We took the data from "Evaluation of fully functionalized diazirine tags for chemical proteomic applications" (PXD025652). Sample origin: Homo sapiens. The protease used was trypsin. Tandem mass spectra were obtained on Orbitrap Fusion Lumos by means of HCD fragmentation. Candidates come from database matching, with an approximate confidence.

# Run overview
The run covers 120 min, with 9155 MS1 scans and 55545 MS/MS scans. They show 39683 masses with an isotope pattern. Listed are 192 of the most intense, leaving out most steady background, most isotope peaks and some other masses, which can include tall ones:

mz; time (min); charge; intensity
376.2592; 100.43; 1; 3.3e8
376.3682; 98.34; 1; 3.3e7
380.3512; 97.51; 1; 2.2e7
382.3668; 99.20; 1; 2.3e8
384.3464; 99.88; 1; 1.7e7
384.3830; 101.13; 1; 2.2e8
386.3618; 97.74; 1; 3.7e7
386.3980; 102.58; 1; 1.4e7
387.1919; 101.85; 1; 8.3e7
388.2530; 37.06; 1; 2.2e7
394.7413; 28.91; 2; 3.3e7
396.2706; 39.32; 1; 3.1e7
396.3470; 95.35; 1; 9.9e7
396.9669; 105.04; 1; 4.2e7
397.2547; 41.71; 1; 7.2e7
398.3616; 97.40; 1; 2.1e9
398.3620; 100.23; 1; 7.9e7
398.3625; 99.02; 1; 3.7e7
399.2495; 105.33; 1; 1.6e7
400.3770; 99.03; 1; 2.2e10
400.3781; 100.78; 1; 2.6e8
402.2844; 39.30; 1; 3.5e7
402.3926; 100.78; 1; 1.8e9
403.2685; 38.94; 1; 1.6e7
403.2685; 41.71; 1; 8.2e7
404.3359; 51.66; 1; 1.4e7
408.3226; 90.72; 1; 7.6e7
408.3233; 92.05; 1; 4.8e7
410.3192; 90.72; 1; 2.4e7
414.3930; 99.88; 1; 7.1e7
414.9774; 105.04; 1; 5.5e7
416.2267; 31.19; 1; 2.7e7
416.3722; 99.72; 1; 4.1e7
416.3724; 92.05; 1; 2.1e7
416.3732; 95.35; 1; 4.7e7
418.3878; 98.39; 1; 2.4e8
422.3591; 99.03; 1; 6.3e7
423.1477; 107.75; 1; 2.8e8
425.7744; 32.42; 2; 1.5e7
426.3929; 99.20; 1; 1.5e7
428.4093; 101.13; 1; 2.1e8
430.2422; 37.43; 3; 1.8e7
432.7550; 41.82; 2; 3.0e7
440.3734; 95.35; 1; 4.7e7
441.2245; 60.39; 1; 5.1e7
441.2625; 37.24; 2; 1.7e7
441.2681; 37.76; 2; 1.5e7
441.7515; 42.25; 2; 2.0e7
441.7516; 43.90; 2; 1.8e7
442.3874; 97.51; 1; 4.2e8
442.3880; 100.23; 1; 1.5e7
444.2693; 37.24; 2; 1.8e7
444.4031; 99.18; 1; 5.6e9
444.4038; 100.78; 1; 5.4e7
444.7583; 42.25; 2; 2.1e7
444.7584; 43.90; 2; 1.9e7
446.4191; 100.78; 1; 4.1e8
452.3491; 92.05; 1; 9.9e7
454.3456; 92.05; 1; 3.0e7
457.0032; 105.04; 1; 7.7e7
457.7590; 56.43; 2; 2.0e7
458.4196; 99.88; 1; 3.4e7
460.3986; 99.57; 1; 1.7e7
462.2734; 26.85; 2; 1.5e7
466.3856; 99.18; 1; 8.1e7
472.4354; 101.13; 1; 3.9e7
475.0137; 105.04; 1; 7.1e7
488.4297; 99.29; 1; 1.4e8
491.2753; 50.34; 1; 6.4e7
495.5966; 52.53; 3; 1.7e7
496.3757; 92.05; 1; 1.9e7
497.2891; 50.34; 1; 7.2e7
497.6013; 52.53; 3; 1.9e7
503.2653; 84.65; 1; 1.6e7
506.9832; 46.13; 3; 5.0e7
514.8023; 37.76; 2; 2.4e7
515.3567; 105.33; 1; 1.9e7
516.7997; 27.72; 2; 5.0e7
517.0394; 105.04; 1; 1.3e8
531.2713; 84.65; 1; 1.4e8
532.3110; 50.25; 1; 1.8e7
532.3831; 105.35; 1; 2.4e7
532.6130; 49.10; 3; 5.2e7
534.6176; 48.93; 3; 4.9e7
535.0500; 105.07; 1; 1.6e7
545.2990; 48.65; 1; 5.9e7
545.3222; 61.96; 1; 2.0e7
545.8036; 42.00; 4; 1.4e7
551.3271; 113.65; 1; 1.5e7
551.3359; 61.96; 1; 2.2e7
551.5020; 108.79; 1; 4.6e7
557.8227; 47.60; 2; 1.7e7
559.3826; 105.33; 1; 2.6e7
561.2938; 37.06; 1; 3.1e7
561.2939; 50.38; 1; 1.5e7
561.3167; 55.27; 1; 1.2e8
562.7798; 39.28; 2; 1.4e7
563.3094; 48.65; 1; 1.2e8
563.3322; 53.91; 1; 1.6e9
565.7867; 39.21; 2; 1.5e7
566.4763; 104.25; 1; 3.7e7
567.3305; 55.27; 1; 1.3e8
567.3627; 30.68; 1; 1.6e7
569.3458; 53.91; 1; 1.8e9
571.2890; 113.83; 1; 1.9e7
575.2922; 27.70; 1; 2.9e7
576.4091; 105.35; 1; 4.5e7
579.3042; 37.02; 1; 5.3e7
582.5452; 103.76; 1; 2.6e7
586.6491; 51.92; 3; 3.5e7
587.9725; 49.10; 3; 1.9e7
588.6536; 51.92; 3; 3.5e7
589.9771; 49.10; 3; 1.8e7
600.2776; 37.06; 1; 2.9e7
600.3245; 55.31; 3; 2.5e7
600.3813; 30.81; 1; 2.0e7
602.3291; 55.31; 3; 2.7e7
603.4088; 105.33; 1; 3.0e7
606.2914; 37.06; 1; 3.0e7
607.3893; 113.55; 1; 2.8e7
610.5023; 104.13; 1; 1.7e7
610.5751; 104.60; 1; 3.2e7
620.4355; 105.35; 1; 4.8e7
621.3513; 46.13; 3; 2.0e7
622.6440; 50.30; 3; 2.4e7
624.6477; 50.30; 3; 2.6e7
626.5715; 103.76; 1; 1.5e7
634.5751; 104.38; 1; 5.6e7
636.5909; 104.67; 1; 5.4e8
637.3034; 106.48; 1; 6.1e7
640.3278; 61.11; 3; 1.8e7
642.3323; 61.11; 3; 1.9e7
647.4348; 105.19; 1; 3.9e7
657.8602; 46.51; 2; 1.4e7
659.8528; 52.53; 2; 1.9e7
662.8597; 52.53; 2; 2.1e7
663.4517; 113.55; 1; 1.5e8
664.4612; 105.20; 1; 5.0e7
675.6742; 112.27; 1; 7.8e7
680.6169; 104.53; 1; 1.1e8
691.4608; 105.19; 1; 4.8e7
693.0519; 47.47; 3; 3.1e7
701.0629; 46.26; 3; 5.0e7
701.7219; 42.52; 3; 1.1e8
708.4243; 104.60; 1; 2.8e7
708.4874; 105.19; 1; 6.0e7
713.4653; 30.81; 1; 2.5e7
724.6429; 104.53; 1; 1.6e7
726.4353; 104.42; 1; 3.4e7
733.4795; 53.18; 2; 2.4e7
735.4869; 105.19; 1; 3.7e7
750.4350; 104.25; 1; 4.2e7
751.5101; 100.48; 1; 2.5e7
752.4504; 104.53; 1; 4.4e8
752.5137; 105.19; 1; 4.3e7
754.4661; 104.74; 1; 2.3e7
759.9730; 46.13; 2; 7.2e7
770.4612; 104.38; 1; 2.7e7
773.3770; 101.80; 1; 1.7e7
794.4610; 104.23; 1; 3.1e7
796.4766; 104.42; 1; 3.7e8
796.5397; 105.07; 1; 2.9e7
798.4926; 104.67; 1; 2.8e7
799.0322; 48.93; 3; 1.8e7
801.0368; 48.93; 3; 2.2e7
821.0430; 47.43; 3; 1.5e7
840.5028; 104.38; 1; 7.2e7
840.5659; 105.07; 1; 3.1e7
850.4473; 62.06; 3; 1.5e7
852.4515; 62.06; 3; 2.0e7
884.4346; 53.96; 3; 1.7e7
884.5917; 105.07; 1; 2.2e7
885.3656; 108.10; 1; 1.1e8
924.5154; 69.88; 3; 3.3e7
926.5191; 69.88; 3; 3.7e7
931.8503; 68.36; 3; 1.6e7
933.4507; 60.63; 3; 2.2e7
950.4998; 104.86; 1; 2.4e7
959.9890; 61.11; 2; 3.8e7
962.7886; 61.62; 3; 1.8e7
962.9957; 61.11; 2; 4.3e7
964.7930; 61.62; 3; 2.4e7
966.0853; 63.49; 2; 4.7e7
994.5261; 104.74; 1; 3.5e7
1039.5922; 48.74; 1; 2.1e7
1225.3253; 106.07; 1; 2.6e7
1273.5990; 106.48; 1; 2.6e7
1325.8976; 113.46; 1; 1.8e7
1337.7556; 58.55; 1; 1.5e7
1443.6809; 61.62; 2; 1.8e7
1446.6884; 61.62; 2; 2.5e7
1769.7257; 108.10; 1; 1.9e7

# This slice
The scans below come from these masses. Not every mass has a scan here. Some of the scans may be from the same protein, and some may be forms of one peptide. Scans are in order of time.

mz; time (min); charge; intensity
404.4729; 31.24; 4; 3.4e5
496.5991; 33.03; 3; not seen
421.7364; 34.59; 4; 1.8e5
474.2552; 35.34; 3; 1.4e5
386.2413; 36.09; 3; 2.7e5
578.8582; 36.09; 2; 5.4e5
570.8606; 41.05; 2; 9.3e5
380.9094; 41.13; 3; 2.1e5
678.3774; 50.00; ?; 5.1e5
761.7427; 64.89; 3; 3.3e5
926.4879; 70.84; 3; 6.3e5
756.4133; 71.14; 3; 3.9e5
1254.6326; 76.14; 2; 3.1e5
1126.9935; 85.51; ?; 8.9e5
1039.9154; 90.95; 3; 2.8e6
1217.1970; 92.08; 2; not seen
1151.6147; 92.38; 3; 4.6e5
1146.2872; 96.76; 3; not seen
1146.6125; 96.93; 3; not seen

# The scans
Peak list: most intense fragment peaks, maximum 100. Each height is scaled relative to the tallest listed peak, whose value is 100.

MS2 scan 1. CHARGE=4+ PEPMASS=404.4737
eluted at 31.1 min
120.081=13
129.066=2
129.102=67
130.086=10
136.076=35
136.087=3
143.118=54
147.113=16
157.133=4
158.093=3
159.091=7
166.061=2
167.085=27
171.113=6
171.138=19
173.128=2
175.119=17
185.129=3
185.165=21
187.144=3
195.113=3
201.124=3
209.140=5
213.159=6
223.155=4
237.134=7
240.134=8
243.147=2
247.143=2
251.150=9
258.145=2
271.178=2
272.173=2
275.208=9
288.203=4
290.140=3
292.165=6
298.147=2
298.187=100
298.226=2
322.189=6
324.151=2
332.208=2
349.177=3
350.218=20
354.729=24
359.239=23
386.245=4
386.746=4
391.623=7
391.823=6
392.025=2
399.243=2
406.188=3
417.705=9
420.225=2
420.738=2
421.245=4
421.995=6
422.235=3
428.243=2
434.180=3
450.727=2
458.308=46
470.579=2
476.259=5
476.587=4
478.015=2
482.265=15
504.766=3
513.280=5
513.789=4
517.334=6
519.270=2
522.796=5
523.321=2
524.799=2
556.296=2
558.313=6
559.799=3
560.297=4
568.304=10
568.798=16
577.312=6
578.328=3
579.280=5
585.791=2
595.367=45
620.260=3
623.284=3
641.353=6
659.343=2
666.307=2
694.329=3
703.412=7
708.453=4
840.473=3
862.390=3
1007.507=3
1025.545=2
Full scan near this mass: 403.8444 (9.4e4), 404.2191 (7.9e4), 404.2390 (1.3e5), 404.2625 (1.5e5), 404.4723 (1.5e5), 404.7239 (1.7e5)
Possible sequences: {"GLYKQGQHWLEKK": "near certain"}
Annotated peaks:
  147.11 y1+
  275.21 y2+
  517.33 y4+
  703.41 y5+
  840.47 y6+
  420.74 y6++
  1025.55 y8+
  513.28 y8++
  577.31 y9++
  641.35 y10++
  482.27 y11+++
  171.11 b2+
  129.10 y1-H2O+
  130.09 y1-NH3+
  386.25 y3-H2O+
  476.26 y7-NH3++
  504.77 y8-NH3++
  568.30 y9-H2O++
  568.80 y9-NH3++
  143.12 a2+
  420.23 internal YKQ
  136.08 Imm-Y
  159.09 Imm-W

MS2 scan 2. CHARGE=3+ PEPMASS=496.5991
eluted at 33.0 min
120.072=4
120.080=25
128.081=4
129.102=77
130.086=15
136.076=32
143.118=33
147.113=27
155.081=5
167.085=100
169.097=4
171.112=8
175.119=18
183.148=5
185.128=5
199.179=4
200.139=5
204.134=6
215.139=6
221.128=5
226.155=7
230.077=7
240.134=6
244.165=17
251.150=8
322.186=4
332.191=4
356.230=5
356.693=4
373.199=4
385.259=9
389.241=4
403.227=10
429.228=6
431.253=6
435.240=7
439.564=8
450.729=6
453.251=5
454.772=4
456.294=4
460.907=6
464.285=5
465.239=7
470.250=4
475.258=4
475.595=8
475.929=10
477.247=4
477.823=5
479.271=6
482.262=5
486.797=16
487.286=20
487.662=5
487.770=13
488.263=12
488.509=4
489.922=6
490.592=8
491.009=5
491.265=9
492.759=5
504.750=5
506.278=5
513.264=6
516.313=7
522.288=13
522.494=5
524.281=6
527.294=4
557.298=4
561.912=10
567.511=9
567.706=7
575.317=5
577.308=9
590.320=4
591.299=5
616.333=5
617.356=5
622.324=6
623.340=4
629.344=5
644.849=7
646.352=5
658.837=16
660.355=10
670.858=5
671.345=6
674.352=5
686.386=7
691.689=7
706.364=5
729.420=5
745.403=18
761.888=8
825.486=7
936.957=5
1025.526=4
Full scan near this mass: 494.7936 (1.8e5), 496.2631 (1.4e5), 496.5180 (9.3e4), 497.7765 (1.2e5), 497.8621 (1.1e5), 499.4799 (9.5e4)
Possible sequences: {"GLYKQGQHWLEK at M+1": "near certain"}
Annotated peaks:
  147.11 y1+
  389.24 y3+
  575.32 y4+
  356.69 y5++
  1025.53 y8+
  513.26 y8++
  577.31 y9++
  658.84 y10++
  439.56 y10+++
  171.11 b2+
  590.32 b5+
  129.10 y1-H2O+
  130.09 y1-NH3+
  557.30 y4-H2O+
  504.75 y8-NH3++
  706.36 y11-H2O++
  629.34 b6-H2O+
  143.12 a2+
  490.59 p-NH3+++
  477.25 internal YKQG
  136.08 Imm-Y

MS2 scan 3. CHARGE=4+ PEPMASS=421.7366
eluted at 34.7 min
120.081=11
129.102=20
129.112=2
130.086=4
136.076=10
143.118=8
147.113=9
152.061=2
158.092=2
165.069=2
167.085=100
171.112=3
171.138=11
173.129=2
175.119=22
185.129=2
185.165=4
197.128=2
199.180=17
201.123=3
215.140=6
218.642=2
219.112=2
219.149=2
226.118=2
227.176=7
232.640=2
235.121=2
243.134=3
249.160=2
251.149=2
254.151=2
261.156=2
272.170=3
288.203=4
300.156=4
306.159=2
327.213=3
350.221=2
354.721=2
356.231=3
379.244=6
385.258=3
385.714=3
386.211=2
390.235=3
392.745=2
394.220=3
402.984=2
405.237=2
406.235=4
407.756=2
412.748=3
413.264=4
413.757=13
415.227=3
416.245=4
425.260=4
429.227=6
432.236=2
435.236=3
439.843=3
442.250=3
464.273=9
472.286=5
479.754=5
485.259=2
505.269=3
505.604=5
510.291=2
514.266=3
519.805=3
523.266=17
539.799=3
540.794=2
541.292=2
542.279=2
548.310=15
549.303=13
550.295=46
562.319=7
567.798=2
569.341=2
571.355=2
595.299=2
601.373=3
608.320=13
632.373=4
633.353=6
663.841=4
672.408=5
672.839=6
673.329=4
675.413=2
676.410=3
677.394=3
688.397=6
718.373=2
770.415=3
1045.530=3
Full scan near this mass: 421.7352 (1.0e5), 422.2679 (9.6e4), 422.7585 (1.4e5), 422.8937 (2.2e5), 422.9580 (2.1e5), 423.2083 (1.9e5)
Possible sequences: {"LLLEGISSTHAHHLR": "near certain"}
Annotated peaks:
  175.12 y1+
  288.20 y2+
  425.26 y3+
  562.32 y4+
  633.35 y5+
  770.42 y6+
  385.71 y6++
  479.75 y8++
  1045.53 y9+
  523.27 y9++
  608.32 y11++
  672.84 y12++
  227.18 b2+
  158.09 y1-NH3+
  514.27 y9-H2O++
  663.84 y12-H2O++
  199.18 a2+
  300.16 internal LEG
  129.11 Imm-R

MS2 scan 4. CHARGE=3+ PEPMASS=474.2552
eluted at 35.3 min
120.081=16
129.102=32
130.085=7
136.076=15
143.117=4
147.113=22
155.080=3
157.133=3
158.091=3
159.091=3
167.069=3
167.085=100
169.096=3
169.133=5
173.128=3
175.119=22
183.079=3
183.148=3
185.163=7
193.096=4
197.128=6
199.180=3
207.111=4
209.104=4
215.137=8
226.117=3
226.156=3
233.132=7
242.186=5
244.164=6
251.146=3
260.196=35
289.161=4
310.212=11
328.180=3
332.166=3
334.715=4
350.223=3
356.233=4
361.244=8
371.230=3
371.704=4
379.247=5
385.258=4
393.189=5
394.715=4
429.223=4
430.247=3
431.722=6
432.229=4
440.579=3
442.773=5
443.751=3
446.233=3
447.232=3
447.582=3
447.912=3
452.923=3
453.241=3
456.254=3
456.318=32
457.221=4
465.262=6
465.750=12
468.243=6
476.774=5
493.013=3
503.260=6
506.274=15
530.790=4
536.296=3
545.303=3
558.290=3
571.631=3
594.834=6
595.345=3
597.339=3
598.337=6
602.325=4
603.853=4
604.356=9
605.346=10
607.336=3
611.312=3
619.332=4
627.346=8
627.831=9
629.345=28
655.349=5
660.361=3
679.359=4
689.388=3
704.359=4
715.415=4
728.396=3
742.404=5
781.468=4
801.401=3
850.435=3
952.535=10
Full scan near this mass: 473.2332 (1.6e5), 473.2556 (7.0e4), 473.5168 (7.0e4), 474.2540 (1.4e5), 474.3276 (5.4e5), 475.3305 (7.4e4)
Possible sequences: {"M(+15.99)LAHPLHVISMR": "very likely"}
Annotated peaks:
  175.12 y1+
  393.19 y3+
  506.27 y4+
  605.35 y5+
  742.40 y6+
  371.70 y6++
  952.54 y8+
  476.77 y8++
  545.30 y9++
  332.17 b3+
  679.36 b6+
  158.09 y1-NH3+
  536.30 y9-H2O++
  197.13 b2-CH4SO+
  233.13 a2+
  452.92 p-CH4SO+++

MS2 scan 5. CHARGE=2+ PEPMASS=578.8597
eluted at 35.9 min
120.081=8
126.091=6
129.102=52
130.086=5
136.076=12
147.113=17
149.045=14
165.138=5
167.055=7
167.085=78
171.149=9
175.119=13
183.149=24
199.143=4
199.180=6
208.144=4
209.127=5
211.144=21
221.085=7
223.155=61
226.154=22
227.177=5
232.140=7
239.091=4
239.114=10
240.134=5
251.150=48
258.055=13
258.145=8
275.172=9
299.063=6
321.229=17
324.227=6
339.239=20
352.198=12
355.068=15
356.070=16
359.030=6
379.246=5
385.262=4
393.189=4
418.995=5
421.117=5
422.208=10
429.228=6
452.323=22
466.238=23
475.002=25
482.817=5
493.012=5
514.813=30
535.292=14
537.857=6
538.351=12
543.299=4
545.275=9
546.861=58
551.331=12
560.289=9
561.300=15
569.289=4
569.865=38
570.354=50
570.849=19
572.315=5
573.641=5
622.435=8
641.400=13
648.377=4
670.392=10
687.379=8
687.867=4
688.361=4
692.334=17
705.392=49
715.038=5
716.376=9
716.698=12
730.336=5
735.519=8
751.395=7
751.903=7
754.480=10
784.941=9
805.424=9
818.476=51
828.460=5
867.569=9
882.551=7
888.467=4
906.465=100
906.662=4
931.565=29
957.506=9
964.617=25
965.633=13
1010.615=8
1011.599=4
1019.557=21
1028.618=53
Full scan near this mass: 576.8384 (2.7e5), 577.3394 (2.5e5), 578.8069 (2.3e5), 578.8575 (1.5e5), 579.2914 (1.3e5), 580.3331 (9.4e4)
Possible sequences: {"KPIIGILM(+15.99)QK": "near certain"}
Annotated peaks:
  147.11 y1+
  275.17 y2+
  422.21 y3+
  535.29 y4+
  648.38 y5+
  705.39 y6+
  818.48 y7+
  931.57 y8+
  1028.62 y9+
  514.81 y9++
  226.15 b2+
  339.24 b3+
  452.32 b4+
  622.44 b6+
  735.52 b7+
  882.55 b8+
  1010.62 b9+
  129.10 y1-H2O+
  130.09 y1-NH3+
  258.15 y2-NH3+
  641.40 y6-CH4SO+
  688.36 y6-NH3+
  754.48 y7-CH4SO+
  867.57 y8-CH4SO+
  964.62 y9-CH4SO+
  1011.60 y9-NH3+
  482.82 y9-CH4SO++
  208.14 b2-H2O+
  209.13 b2-NH3+
  321.23 b3-H2O+
  546.86 p-CH4SO++
  570.35 p-NH3++
  324.23 internal PII

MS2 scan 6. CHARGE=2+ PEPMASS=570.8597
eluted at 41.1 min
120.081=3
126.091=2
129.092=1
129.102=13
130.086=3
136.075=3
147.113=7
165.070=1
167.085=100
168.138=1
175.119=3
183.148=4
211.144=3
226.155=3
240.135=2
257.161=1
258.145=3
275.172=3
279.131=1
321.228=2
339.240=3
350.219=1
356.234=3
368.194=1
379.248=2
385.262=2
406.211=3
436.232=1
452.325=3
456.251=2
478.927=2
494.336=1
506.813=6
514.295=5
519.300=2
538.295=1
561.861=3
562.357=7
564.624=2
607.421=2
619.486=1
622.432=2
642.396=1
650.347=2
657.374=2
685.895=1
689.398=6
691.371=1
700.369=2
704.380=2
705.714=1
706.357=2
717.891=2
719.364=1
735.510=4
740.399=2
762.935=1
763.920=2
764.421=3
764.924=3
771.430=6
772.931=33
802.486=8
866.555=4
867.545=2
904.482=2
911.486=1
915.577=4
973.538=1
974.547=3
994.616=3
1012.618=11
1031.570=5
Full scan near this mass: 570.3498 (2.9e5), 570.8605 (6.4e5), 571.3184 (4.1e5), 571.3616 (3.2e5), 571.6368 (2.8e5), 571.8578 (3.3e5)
Compared with scan 5, the neutral mass is about 16.00 Da lighter. The peaks in common include scan 5's b2+, b3+, b4+, b6+, b7+, y1+ and y2+. Shifted by that mass: scan 5's b8+ to 866.56, b9+ to 994.62, y3+ to 406.21, y4+ to 519.30, y6+ to 689.40.
Possible sequences: {"KPIIGILMQK": "near certain"}
Annotated peaks:
  147.11 y1+
  275.17 y2+
  406.21 y3+
  519.30 y4+
  689.40 y6+
  802.49 y7+
  915.58 y8+
  1012.62 y9+
  506.81 y9++
  226.16 b2+
  339.24 b3+
  452.33 b4+
  622.43 b6+
  735.51 b7+
  866.56 b8+
  994.62 b9+
  129.10 y1-H2O+
  130.09 y1-NH3+
  257.16 y2-H2O+
  258.15 y2-NH3+
  321.23 b3-H2O+
  561.86 p-H2O++
  562.36 p-NH3++
  494.34 internal PIIGI
  607.42 internal PIIGIL

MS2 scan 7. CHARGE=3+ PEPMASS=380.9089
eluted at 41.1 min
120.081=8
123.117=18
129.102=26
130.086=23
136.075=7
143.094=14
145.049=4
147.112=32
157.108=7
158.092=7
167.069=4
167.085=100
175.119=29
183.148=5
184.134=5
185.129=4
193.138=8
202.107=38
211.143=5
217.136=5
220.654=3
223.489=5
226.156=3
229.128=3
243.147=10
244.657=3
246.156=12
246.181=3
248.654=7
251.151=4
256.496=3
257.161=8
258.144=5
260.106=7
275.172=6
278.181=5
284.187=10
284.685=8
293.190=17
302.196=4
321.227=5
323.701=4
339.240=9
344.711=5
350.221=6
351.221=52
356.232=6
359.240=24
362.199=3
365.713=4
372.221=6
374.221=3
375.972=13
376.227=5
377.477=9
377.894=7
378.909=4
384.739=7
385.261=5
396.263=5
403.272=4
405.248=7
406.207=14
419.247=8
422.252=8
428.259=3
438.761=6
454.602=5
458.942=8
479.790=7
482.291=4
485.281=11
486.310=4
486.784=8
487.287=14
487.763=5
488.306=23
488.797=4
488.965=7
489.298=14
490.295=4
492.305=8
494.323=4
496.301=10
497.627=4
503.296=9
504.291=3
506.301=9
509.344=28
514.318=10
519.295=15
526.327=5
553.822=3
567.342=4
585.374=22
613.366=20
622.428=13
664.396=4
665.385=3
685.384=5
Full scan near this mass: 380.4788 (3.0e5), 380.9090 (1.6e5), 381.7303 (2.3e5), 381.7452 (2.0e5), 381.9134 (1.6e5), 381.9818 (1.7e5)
The same neutral mass as scan 6, at another charge and at about the same time. Recurring here: that scan's b2+, b3+, b6+, y1+, y2+, y3+ and y4+.
Possible sequences: {"KPIIGILMQK": "near certain"}
Annotated peaks:
  147.11 y1+
  275.17 y2+
  406.21 y3+
  519.30 y4+
  226.16 b2+
  339.24 b3+
  509.34 b5+
  622.43 b6+
  129.10 y1-H2O+
  130.09 y1-NH3+
  257.16 y2-H2O+
  258.14 y2-NH3+
  321.23 b3-H2O+
  489.30 b9-NH3++

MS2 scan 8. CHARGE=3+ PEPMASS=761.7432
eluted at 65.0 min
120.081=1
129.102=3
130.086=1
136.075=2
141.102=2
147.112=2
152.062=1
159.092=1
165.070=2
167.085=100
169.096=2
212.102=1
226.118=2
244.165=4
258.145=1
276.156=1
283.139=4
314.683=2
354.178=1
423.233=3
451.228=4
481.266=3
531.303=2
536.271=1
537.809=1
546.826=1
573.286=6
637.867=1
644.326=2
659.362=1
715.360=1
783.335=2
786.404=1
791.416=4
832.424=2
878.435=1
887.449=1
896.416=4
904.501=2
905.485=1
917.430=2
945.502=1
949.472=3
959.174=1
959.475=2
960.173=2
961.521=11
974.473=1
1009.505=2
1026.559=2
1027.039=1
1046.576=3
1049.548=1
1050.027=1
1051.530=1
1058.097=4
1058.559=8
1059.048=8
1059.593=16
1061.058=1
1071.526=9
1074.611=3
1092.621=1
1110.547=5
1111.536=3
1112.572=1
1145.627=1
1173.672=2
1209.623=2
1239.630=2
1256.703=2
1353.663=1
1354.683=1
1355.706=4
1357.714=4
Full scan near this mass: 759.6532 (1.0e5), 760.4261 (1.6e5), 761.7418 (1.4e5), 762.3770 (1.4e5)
Possible sequences: {"ARGFVPYIGIVTILM(+15.99)NDYPK": "near certain"}
Annotated peaks:
  147.11 y1+
  244.17 y2+
  783.34 y6+
  896.42 y7+
  1009.51 y8+
  1110.55 y9+
  1209.62 y10+
  531.30 b5+
  314.68 b6++
  791.42 b7+
  904.50 b8+
  961.52 b9+
  481.27 b9++
  1074.61 b10+
  537.81 b10++
  1173.67 b11+
  637.87 b12++
  129.10 y1-H2O+
  130.09 y1-NH3+
  832.42 y7-CH4SO+
  945.50 y8-CH4SO+
  1256.70 b12-H2O+
  120.08 Imm-F
  136.08 Imm-Y

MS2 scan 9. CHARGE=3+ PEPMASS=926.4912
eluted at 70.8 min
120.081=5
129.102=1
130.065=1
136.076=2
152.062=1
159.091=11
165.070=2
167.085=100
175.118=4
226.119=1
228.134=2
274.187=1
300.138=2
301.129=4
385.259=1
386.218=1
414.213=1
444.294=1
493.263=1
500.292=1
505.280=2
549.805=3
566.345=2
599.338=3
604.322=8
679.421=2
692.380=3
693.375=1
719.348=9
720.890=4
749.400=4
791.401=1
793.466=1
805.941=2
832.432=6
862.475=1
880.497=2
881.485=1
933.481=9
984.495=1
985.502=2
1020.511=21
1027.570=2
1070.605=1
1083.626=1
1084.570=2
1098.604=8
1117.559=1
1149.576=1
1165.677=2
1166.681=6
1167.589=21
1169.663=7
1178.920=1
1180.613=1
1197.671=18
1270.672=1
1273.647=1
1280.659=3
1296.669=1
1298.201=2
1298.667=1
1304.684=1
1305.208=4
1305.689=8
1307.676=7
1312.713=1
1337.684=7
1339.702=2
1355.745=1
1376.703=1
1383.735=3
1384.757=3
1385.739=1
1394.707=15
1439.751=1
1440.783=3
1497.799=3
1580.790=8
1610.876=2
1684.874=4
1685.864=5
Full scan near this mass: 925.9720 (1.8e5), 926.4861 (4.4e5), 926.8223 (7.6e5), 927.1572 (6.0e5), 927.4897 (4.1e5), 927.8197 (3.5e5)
Possible sequences: {"IRAPQIGGSFAVWGGLFSTIDC(+57.02)GLVR": "near certain"}
Annotated peaks:
  175.12 y1+
  274.19 y2+
  444.29 y4+
  604.32 y5+
  719.35 y6+
  832.43 y7+
  933.48 y8+
  1020.51 y9+
  1167.59 y10+
  1280.66 y11+
  1337.68 y12+
  1394.71 y13+
  1580.79 y14+
  566.35 b5+
  679.42 b6+
  793.47 b8+
  880.50 b9+
  1027.57 b10+
  1098.60 b11+
  549.81 b11++
  1197.67 b12+
  599.34 b12++
  692.38 b13++
  1440.78 b14+
  720.89 b14++
  1497.80 b15+
  749.40 b15++
  1610.88 b16+
  805.94 b16++
  1149.58 y10-H2O+
  1376.70 y13-H2O+
  984.50 y18-NH3++
  505.28 b10-H2O++
  1070.61 a11+
  226.12 internal PQ
  228.13 internal IGG
  301.13 internal WGG
  414.21 internal AVWG
  120.08 Imm-F
  159.09 Imm-W

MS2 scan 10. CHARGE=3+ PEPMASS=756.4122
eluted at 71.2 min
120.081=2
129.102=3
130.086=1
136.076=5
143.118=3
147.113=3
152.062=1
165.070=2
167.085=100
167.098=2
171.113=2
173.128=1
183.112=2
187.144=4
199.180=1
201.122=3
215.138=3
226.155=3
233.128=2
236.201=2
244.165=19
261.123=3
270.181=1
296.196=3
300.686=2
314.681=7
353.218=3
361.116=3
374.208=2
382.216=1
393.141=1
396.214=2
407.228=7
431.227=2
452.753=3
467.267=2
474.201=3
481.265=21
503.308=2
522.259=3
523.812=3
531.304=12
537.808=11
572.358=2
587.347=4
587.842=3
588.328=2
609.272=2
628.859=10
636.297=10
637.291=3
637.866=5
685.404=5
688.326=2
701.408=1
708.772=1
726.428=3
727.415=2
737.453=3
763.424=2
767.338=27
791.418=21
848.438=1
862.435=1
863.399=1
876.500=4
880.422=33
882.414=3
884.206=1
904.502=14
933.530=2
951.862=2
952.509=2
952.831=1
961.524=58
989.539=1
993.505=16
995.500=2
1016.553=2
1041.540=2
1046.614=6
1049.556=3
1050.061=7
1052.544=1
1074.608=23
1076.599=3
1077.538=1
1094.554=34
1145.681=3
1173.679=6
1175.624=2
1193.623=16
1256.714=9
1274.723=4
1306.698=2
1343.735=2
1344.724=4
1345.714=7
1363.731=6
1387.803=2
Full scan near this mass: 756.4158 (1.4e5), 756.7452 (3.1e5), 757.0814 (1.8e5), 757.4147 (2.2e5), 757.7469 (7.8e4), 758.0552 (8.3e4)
Compared with scan 8, the neutral mass is about 15.99 Da lighter. The peaks in common include scan 8's b9+, b9++, b10+, b10++, b11+, b12++, y1+ and y2+. Moved by the same mass: scan 8's y6+ to 767.34, y7+ to 880.42, y8+ to 993.51, y9+ to 1094.55, y10+ to 1193.62.
Possible sequences: {"ARGFVPYIGIVTILMNDYPK": "near certain"}
Annotated peaks:
  147.11 y1+
  244.17 y2+
  407.23 y3+
  522.26 y4+
  636.30 y5+
  767.34 y6+
  880.42 y7+
  993.51 y8+
  1094.55 y9+
  1193.62 y10+
  1306.70 y11+
  1363.73 y12+
  531.30 b5+
  314.68 b6++
  791.42 b7+
  396.21 b7++
  904.50 b8+
  452.75 b8++
  961.52 b9+
  481.27 b9++
  1074.61 b10+
  537.81 b10++
  1173.68 b11+
  587.35 b11++
  1274.72 b12+
  637.87 b12++
  1387.80 b13+
  129.10 y1-H2O+
  130.09 y1-NH3+
  226.16 y2-H2O+
  863.40 y7-NH3+
  1345.71 y12-H2O+
  1256.71 b12-H2O+
  628.86 b12-H2O++
  685.40 b13-H2O++
  1052.54 b19-NH3++
  503.31 a5+
  763.42 a7+
  933.53 a9+
  1046.61 a10+
  1145.68 a11+
  143.12 internal IG-CO
  171.11 internal IG
  173.13 internal VT-CO
  183.11 internal VT-H2O
  187.14 internal TI-CO
  201.12 internal VT
  215.14 internal TI
  233.13 internal PY-CO
  261.12 internal PY
  270.18 internal GIV
  361.12 internal MND
  374.21 internal PYI
  393.14 internal NDY
  431.23 internal PYIG
  474.20 internal LMND
  120.08 Imm-F
  136.08 Imm-Y

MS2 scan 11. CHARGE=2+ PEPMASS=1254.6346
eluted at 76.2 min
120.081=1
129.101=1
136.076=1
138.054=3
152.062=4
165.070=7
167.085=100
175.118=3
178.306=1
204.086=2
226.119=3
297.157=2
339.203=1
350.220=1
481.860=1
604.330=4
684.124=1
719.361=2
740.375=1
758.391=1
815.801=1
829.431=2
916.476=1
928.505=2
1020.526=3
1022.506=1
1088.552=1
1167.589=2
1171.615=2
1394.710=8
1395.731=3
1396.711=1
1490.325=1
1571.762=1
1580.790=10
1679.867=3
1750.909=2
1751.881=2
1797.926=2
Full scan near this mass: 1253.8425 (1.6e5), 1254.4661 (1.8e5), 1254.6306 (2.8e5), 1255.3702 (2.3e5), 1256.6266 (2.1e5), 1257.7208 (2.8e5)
Relative to scan 9, this peptide measures about 269.20 Da lighter. Recurring here: that scan's y1+, y5+, y6+, y9+, y10+, y13+ and y14+. Moved by the same mass: that scan's b5+ to 297.16 (b3+ here).
Possible sequences: {"APQIGGSFAVWGGLFSTIDC(+57.02)GLVR": "very likely"}
Annotated peaks:
  175.12 y1+
  604.33 y5+
  719.36 y6+
  1020.53 y9+
  1167.59 y10+
  1394.71 y13+
  1580.79 y14+
  1679.87 y15+
  1750.91 y16+
  297.16 b3+
  758.39 b8+
  829.43 b9+
  928.51 b10+
  1171.62 b12+
  916.48 y8-NH3+
  740.38 b8-H2O+
  339.20 internal PQI
  120.08 Imm-F

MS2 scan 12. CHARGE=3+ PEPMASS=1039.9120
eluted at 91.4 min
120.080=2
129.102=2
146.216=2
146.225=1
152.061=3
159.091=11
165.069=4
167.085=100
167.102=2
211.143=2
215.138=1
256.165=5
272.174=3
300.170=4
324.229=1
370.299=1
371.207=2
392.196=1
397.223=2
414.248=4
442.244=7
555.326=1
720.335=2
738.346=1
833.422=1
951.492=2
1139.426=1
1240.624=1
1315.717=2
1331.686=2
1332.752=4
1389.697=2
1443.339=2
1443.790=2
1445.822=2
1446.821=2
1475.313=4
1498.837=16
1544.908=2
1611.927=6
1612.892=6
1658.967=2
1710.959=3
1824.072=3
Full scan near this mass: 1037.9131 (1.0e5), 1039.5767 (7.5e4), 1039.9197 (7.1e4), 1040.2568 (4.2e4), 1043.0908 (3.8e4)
Possible sequences: unassigned

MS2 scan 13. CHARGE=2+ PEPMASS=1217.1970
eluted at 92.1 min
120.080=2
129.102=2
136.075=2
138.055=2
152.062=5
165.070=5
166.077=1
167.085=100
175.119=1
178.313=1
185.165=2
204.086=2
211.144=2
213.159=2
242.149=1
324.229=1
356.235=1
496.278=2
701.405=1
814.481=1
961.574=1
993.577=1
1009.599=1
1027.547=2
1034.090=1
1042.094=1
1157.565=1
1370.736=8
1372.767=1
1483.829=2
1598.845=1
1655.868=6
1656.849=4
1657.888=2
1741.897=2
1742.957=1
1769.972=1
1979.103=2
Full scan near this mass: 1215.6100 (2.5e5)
Possible sequences: {"VILEPLIGDLPFVGAVSMFFIR": "very likely"}
Annotated peaks:
  175.12 y1+
  1027.55 y9+
  1370.74 y12+
  1483.83 y13+
  1598.85 y14+
  1655.87 y15+
  1979.10 y18+
  213.16 b2+
  185.17 a2+
  120.08 Imm-F

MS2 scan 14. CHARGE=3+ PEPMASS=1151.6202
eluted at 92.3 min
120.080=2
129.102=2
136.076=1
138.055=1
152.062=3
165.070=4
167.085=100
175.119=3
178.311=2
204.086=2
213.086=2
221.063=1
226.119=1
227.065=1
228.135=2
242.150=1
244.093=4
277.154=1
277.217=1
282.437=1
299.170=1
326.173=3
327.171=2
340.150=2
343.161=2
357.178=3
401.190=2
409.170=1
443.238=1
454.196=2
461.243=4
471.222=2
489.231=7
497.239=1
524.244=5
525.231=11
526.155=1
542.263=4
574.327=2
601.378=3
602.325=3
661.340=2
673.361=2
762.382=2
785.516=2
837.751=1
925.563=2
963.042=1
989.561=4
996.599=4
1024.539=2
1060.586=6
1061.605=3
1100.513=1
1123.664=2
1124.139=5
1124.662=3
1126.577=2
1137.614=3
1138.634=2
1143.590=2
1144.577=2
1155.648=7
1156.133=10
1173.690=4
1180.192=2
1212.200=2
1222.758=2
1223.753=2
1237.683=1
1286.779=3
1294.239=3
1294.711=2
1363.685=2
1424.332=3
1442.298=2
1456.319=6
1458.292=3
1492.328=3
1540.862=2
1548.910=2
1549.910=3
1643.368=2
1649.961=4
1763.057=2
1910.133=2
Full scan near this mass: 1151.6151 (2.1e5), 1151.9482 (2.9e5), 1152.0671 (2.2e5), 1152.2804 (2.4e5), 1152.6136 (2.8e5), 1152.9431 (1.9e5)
Possible sequences: {"QDLNAPDLYIPTMAFITYVLLAGM(+15.99)ALGIQKR": "very likely"}
Annotated peaks:
  175.12 y1+
  601.38 y5+
  785.52 y7+
  989.56 y9+
  1060.59 y10+
  1173.69 y11+
  1286.78 y12+
  1548.91 y14+
  1649.96 y15+
  1763.06 y16+
  1910.13 y17+
  1155.65 y21++
  1212.20 y22++
  1456.32 y26++
  244.09 b2+
  357.18 b3+
  471.22 b4+
  542.26 b5+
  1143.59 b10+
  925.56 y9-CH4SO+
  996.60 y10-CH4SO+
  1180.19 y22-CH4SO++
  227.07 b2-NH3+
  340.15 b3-NH3+
  454.20 b4-NH3+
  524.24 b5-H2O+
  525.23 b5-NH3+
  242.15 internal LAG
  326.17 internal PDL
  401.19 internal PTMA
  443.24 internal IPTM
  602.33 internal PDLYI
  661.34 internal PTMAFI
  120.08 Imm-F
  136.08 Imm-Y
  1549.91 y14+ 13C

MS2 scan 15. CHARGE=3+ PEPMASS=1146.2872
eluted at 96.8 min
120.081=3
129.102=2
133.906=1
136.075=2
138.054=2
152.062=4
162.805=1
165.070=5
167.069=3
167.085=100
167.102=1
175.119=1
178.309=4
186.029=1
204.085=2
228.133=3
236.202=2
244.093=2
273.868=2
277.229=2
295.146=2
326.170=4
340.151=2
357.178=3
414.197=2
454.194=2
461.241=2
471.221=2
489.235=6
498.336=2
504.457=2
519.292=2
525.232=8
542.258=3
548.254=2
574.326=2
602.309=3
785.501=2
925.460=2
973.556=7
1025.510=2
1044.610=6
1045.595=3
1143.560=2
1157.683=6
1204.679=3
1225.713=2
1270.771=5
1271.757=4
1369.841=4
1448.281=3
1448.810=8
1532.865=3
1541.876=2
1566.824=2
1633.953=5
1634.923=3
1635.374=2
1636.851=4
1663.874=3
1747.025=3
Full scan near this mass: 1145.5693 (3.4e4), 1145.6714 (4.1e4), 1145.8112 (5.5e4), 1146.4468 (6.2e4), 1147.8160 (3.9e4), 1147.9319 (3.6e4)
Compared with scan 14, the neutral mass is about 16.00 Da lighter. The peaks in common include that scan's b2+, b3+, b4+, b5+, y1+ and y7+. Shifted by that mass: scan 14's y9+ to 973.56, y10+ to 1044.61, y11+ to 1157.68, y12+ to 1270.77, y15+ to 1633.95.
Possible sequences: {"QDLNAPDLYIPTMAFITYVLLAGMALGIQKR": "very likely"}
Annotated peaks:
  175.12 y1+
  785.50 y7+
  973.56 y9+
  1044.61 y10+
  1157.68 y11+
  1270.77 y12+
  1369.84 y13+
  1633.95 y15+
  1747.03 y16+
  1448.28 y26++
  244.09 b2+
  357.18 b3+
  471.22 b4+
  542.26 b5+
  1143.56 b10+
  340.15 b3-NH3+
  454.19 b4-NH3+
  525.23 b5-NH3+
  326.17 internal PDL
  414.20 internal DLNA
  489.24 internal PDLY
  548.25 internal PTMAF
  120.08 Imm-F
  136.08 Imm-Y

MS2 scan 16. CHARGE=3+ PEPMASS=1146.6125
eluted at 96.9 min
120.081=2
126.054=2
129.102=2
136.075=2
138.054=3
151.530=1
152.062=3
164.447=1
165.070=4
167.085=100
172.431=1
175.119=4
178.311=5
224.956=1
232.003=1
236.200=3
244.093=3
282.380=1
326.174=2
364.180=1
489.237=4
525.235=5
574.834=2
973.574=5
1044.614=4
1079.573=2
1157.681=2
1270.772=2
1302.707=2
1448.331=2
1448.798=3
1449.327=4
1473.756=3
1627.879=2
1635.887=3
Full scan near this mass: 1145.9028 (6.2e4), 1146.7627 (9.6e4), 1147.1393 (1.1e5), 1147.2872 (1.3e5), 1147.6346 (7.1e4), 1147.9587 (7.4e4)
Possible sequences: {"QDLNAPDLYIPTMAFITYVLLAGMALGIQKR at M+1": "toss-up", "QDLN(+0.98)APDLYIPTMAFITYVLLAGMALGIQKR": "long shot"}
Annotated peaks (top candidate):
  175.12 y1+
  973.57 y9+
  1044.61 y10+
  1157.68 y11+
  1270.77 y12+
  244.09 b2+
  525.24 b5-NH3+
  120.08 Imm-F
  136.08 Imm-Y

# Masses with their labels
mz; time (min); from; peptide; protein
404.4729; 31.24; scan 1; GLYKQGQHWLEKK; SEC11A
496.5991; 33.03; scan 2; GLYKQGQHWLEK at M+1; SEC11A
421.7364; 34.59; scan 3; LLLEGISSTHAHHLR; SH3GLB1
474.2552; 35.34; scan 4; M(+15.99)LAHPLHVISMR; MTCH1
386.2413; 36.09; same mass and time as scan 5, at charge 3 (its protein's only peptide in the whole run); KPIIGILM(+15.99)QK; GGH (rests on one peptide)
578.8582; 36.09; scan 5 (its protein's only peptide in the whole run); KPIIGILM(+15.99)QK; GGH (rests on one peptide)
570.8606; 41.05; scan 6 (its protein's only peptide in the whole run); KPIIGILMQK; GGH (rests on one peptide)
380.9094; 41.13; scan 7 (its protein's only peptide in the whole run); KPIIGILMQK; GGH (rests on one peptide)
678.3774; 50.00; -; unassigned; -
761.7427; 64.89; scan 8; ARGFVPYIGIVTILM(+15.99)NDYPK; SEC11A
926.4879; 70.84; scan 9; IRAPQIGGSFAVWGGLFSTIDC(+57.02)GLVR; TIMM17B
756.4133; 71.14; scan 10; ARGFVPYIGIVTILMNDYPK; SEC11A
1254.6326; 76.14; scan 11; APQIGGSFAVWGGLFSTIDC(+57.02)GLVR; TIMM17B
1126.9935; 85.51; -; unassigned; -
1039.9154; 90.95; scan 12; unassigned; -
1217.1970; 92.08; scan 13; VILEPLIGDLPFVGAVSMFFIR; ESYT1
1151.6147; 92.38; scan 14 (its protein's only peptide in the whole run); QDLNAPDLYIPTMAFITYVLLAGM(+15.99)ALGIQKR; YIF1A (rests on one peptide)
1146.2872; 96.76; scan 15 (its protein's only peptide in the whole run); QDLNAPDLYIPTMAFITYVLLAGMALGIQKR; YIF1A (rests on one peptide)
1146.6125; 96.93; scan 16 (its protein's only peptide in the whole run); QDLNAPDLYIPTMAFITYVLLAGMALGIQKR at M+1 (only a guess); YIF1A, if the peptide is right (rests on one peptide)

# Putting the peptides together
- Scans 1, 2, 8 and 10: 3 peptides of Signal peptidase complex catalytic subunit SEC11A (SEC11A, P67812). These scans cover residues 124-136 and 142-161 of its 179 residues.
- Scans 9 and 11: 2 peptides of Mitochondrial import inner membrane translocase subunit Tim17-B (TIMM17B, O60830). These scans cover residues 57-82 of its 172 residues.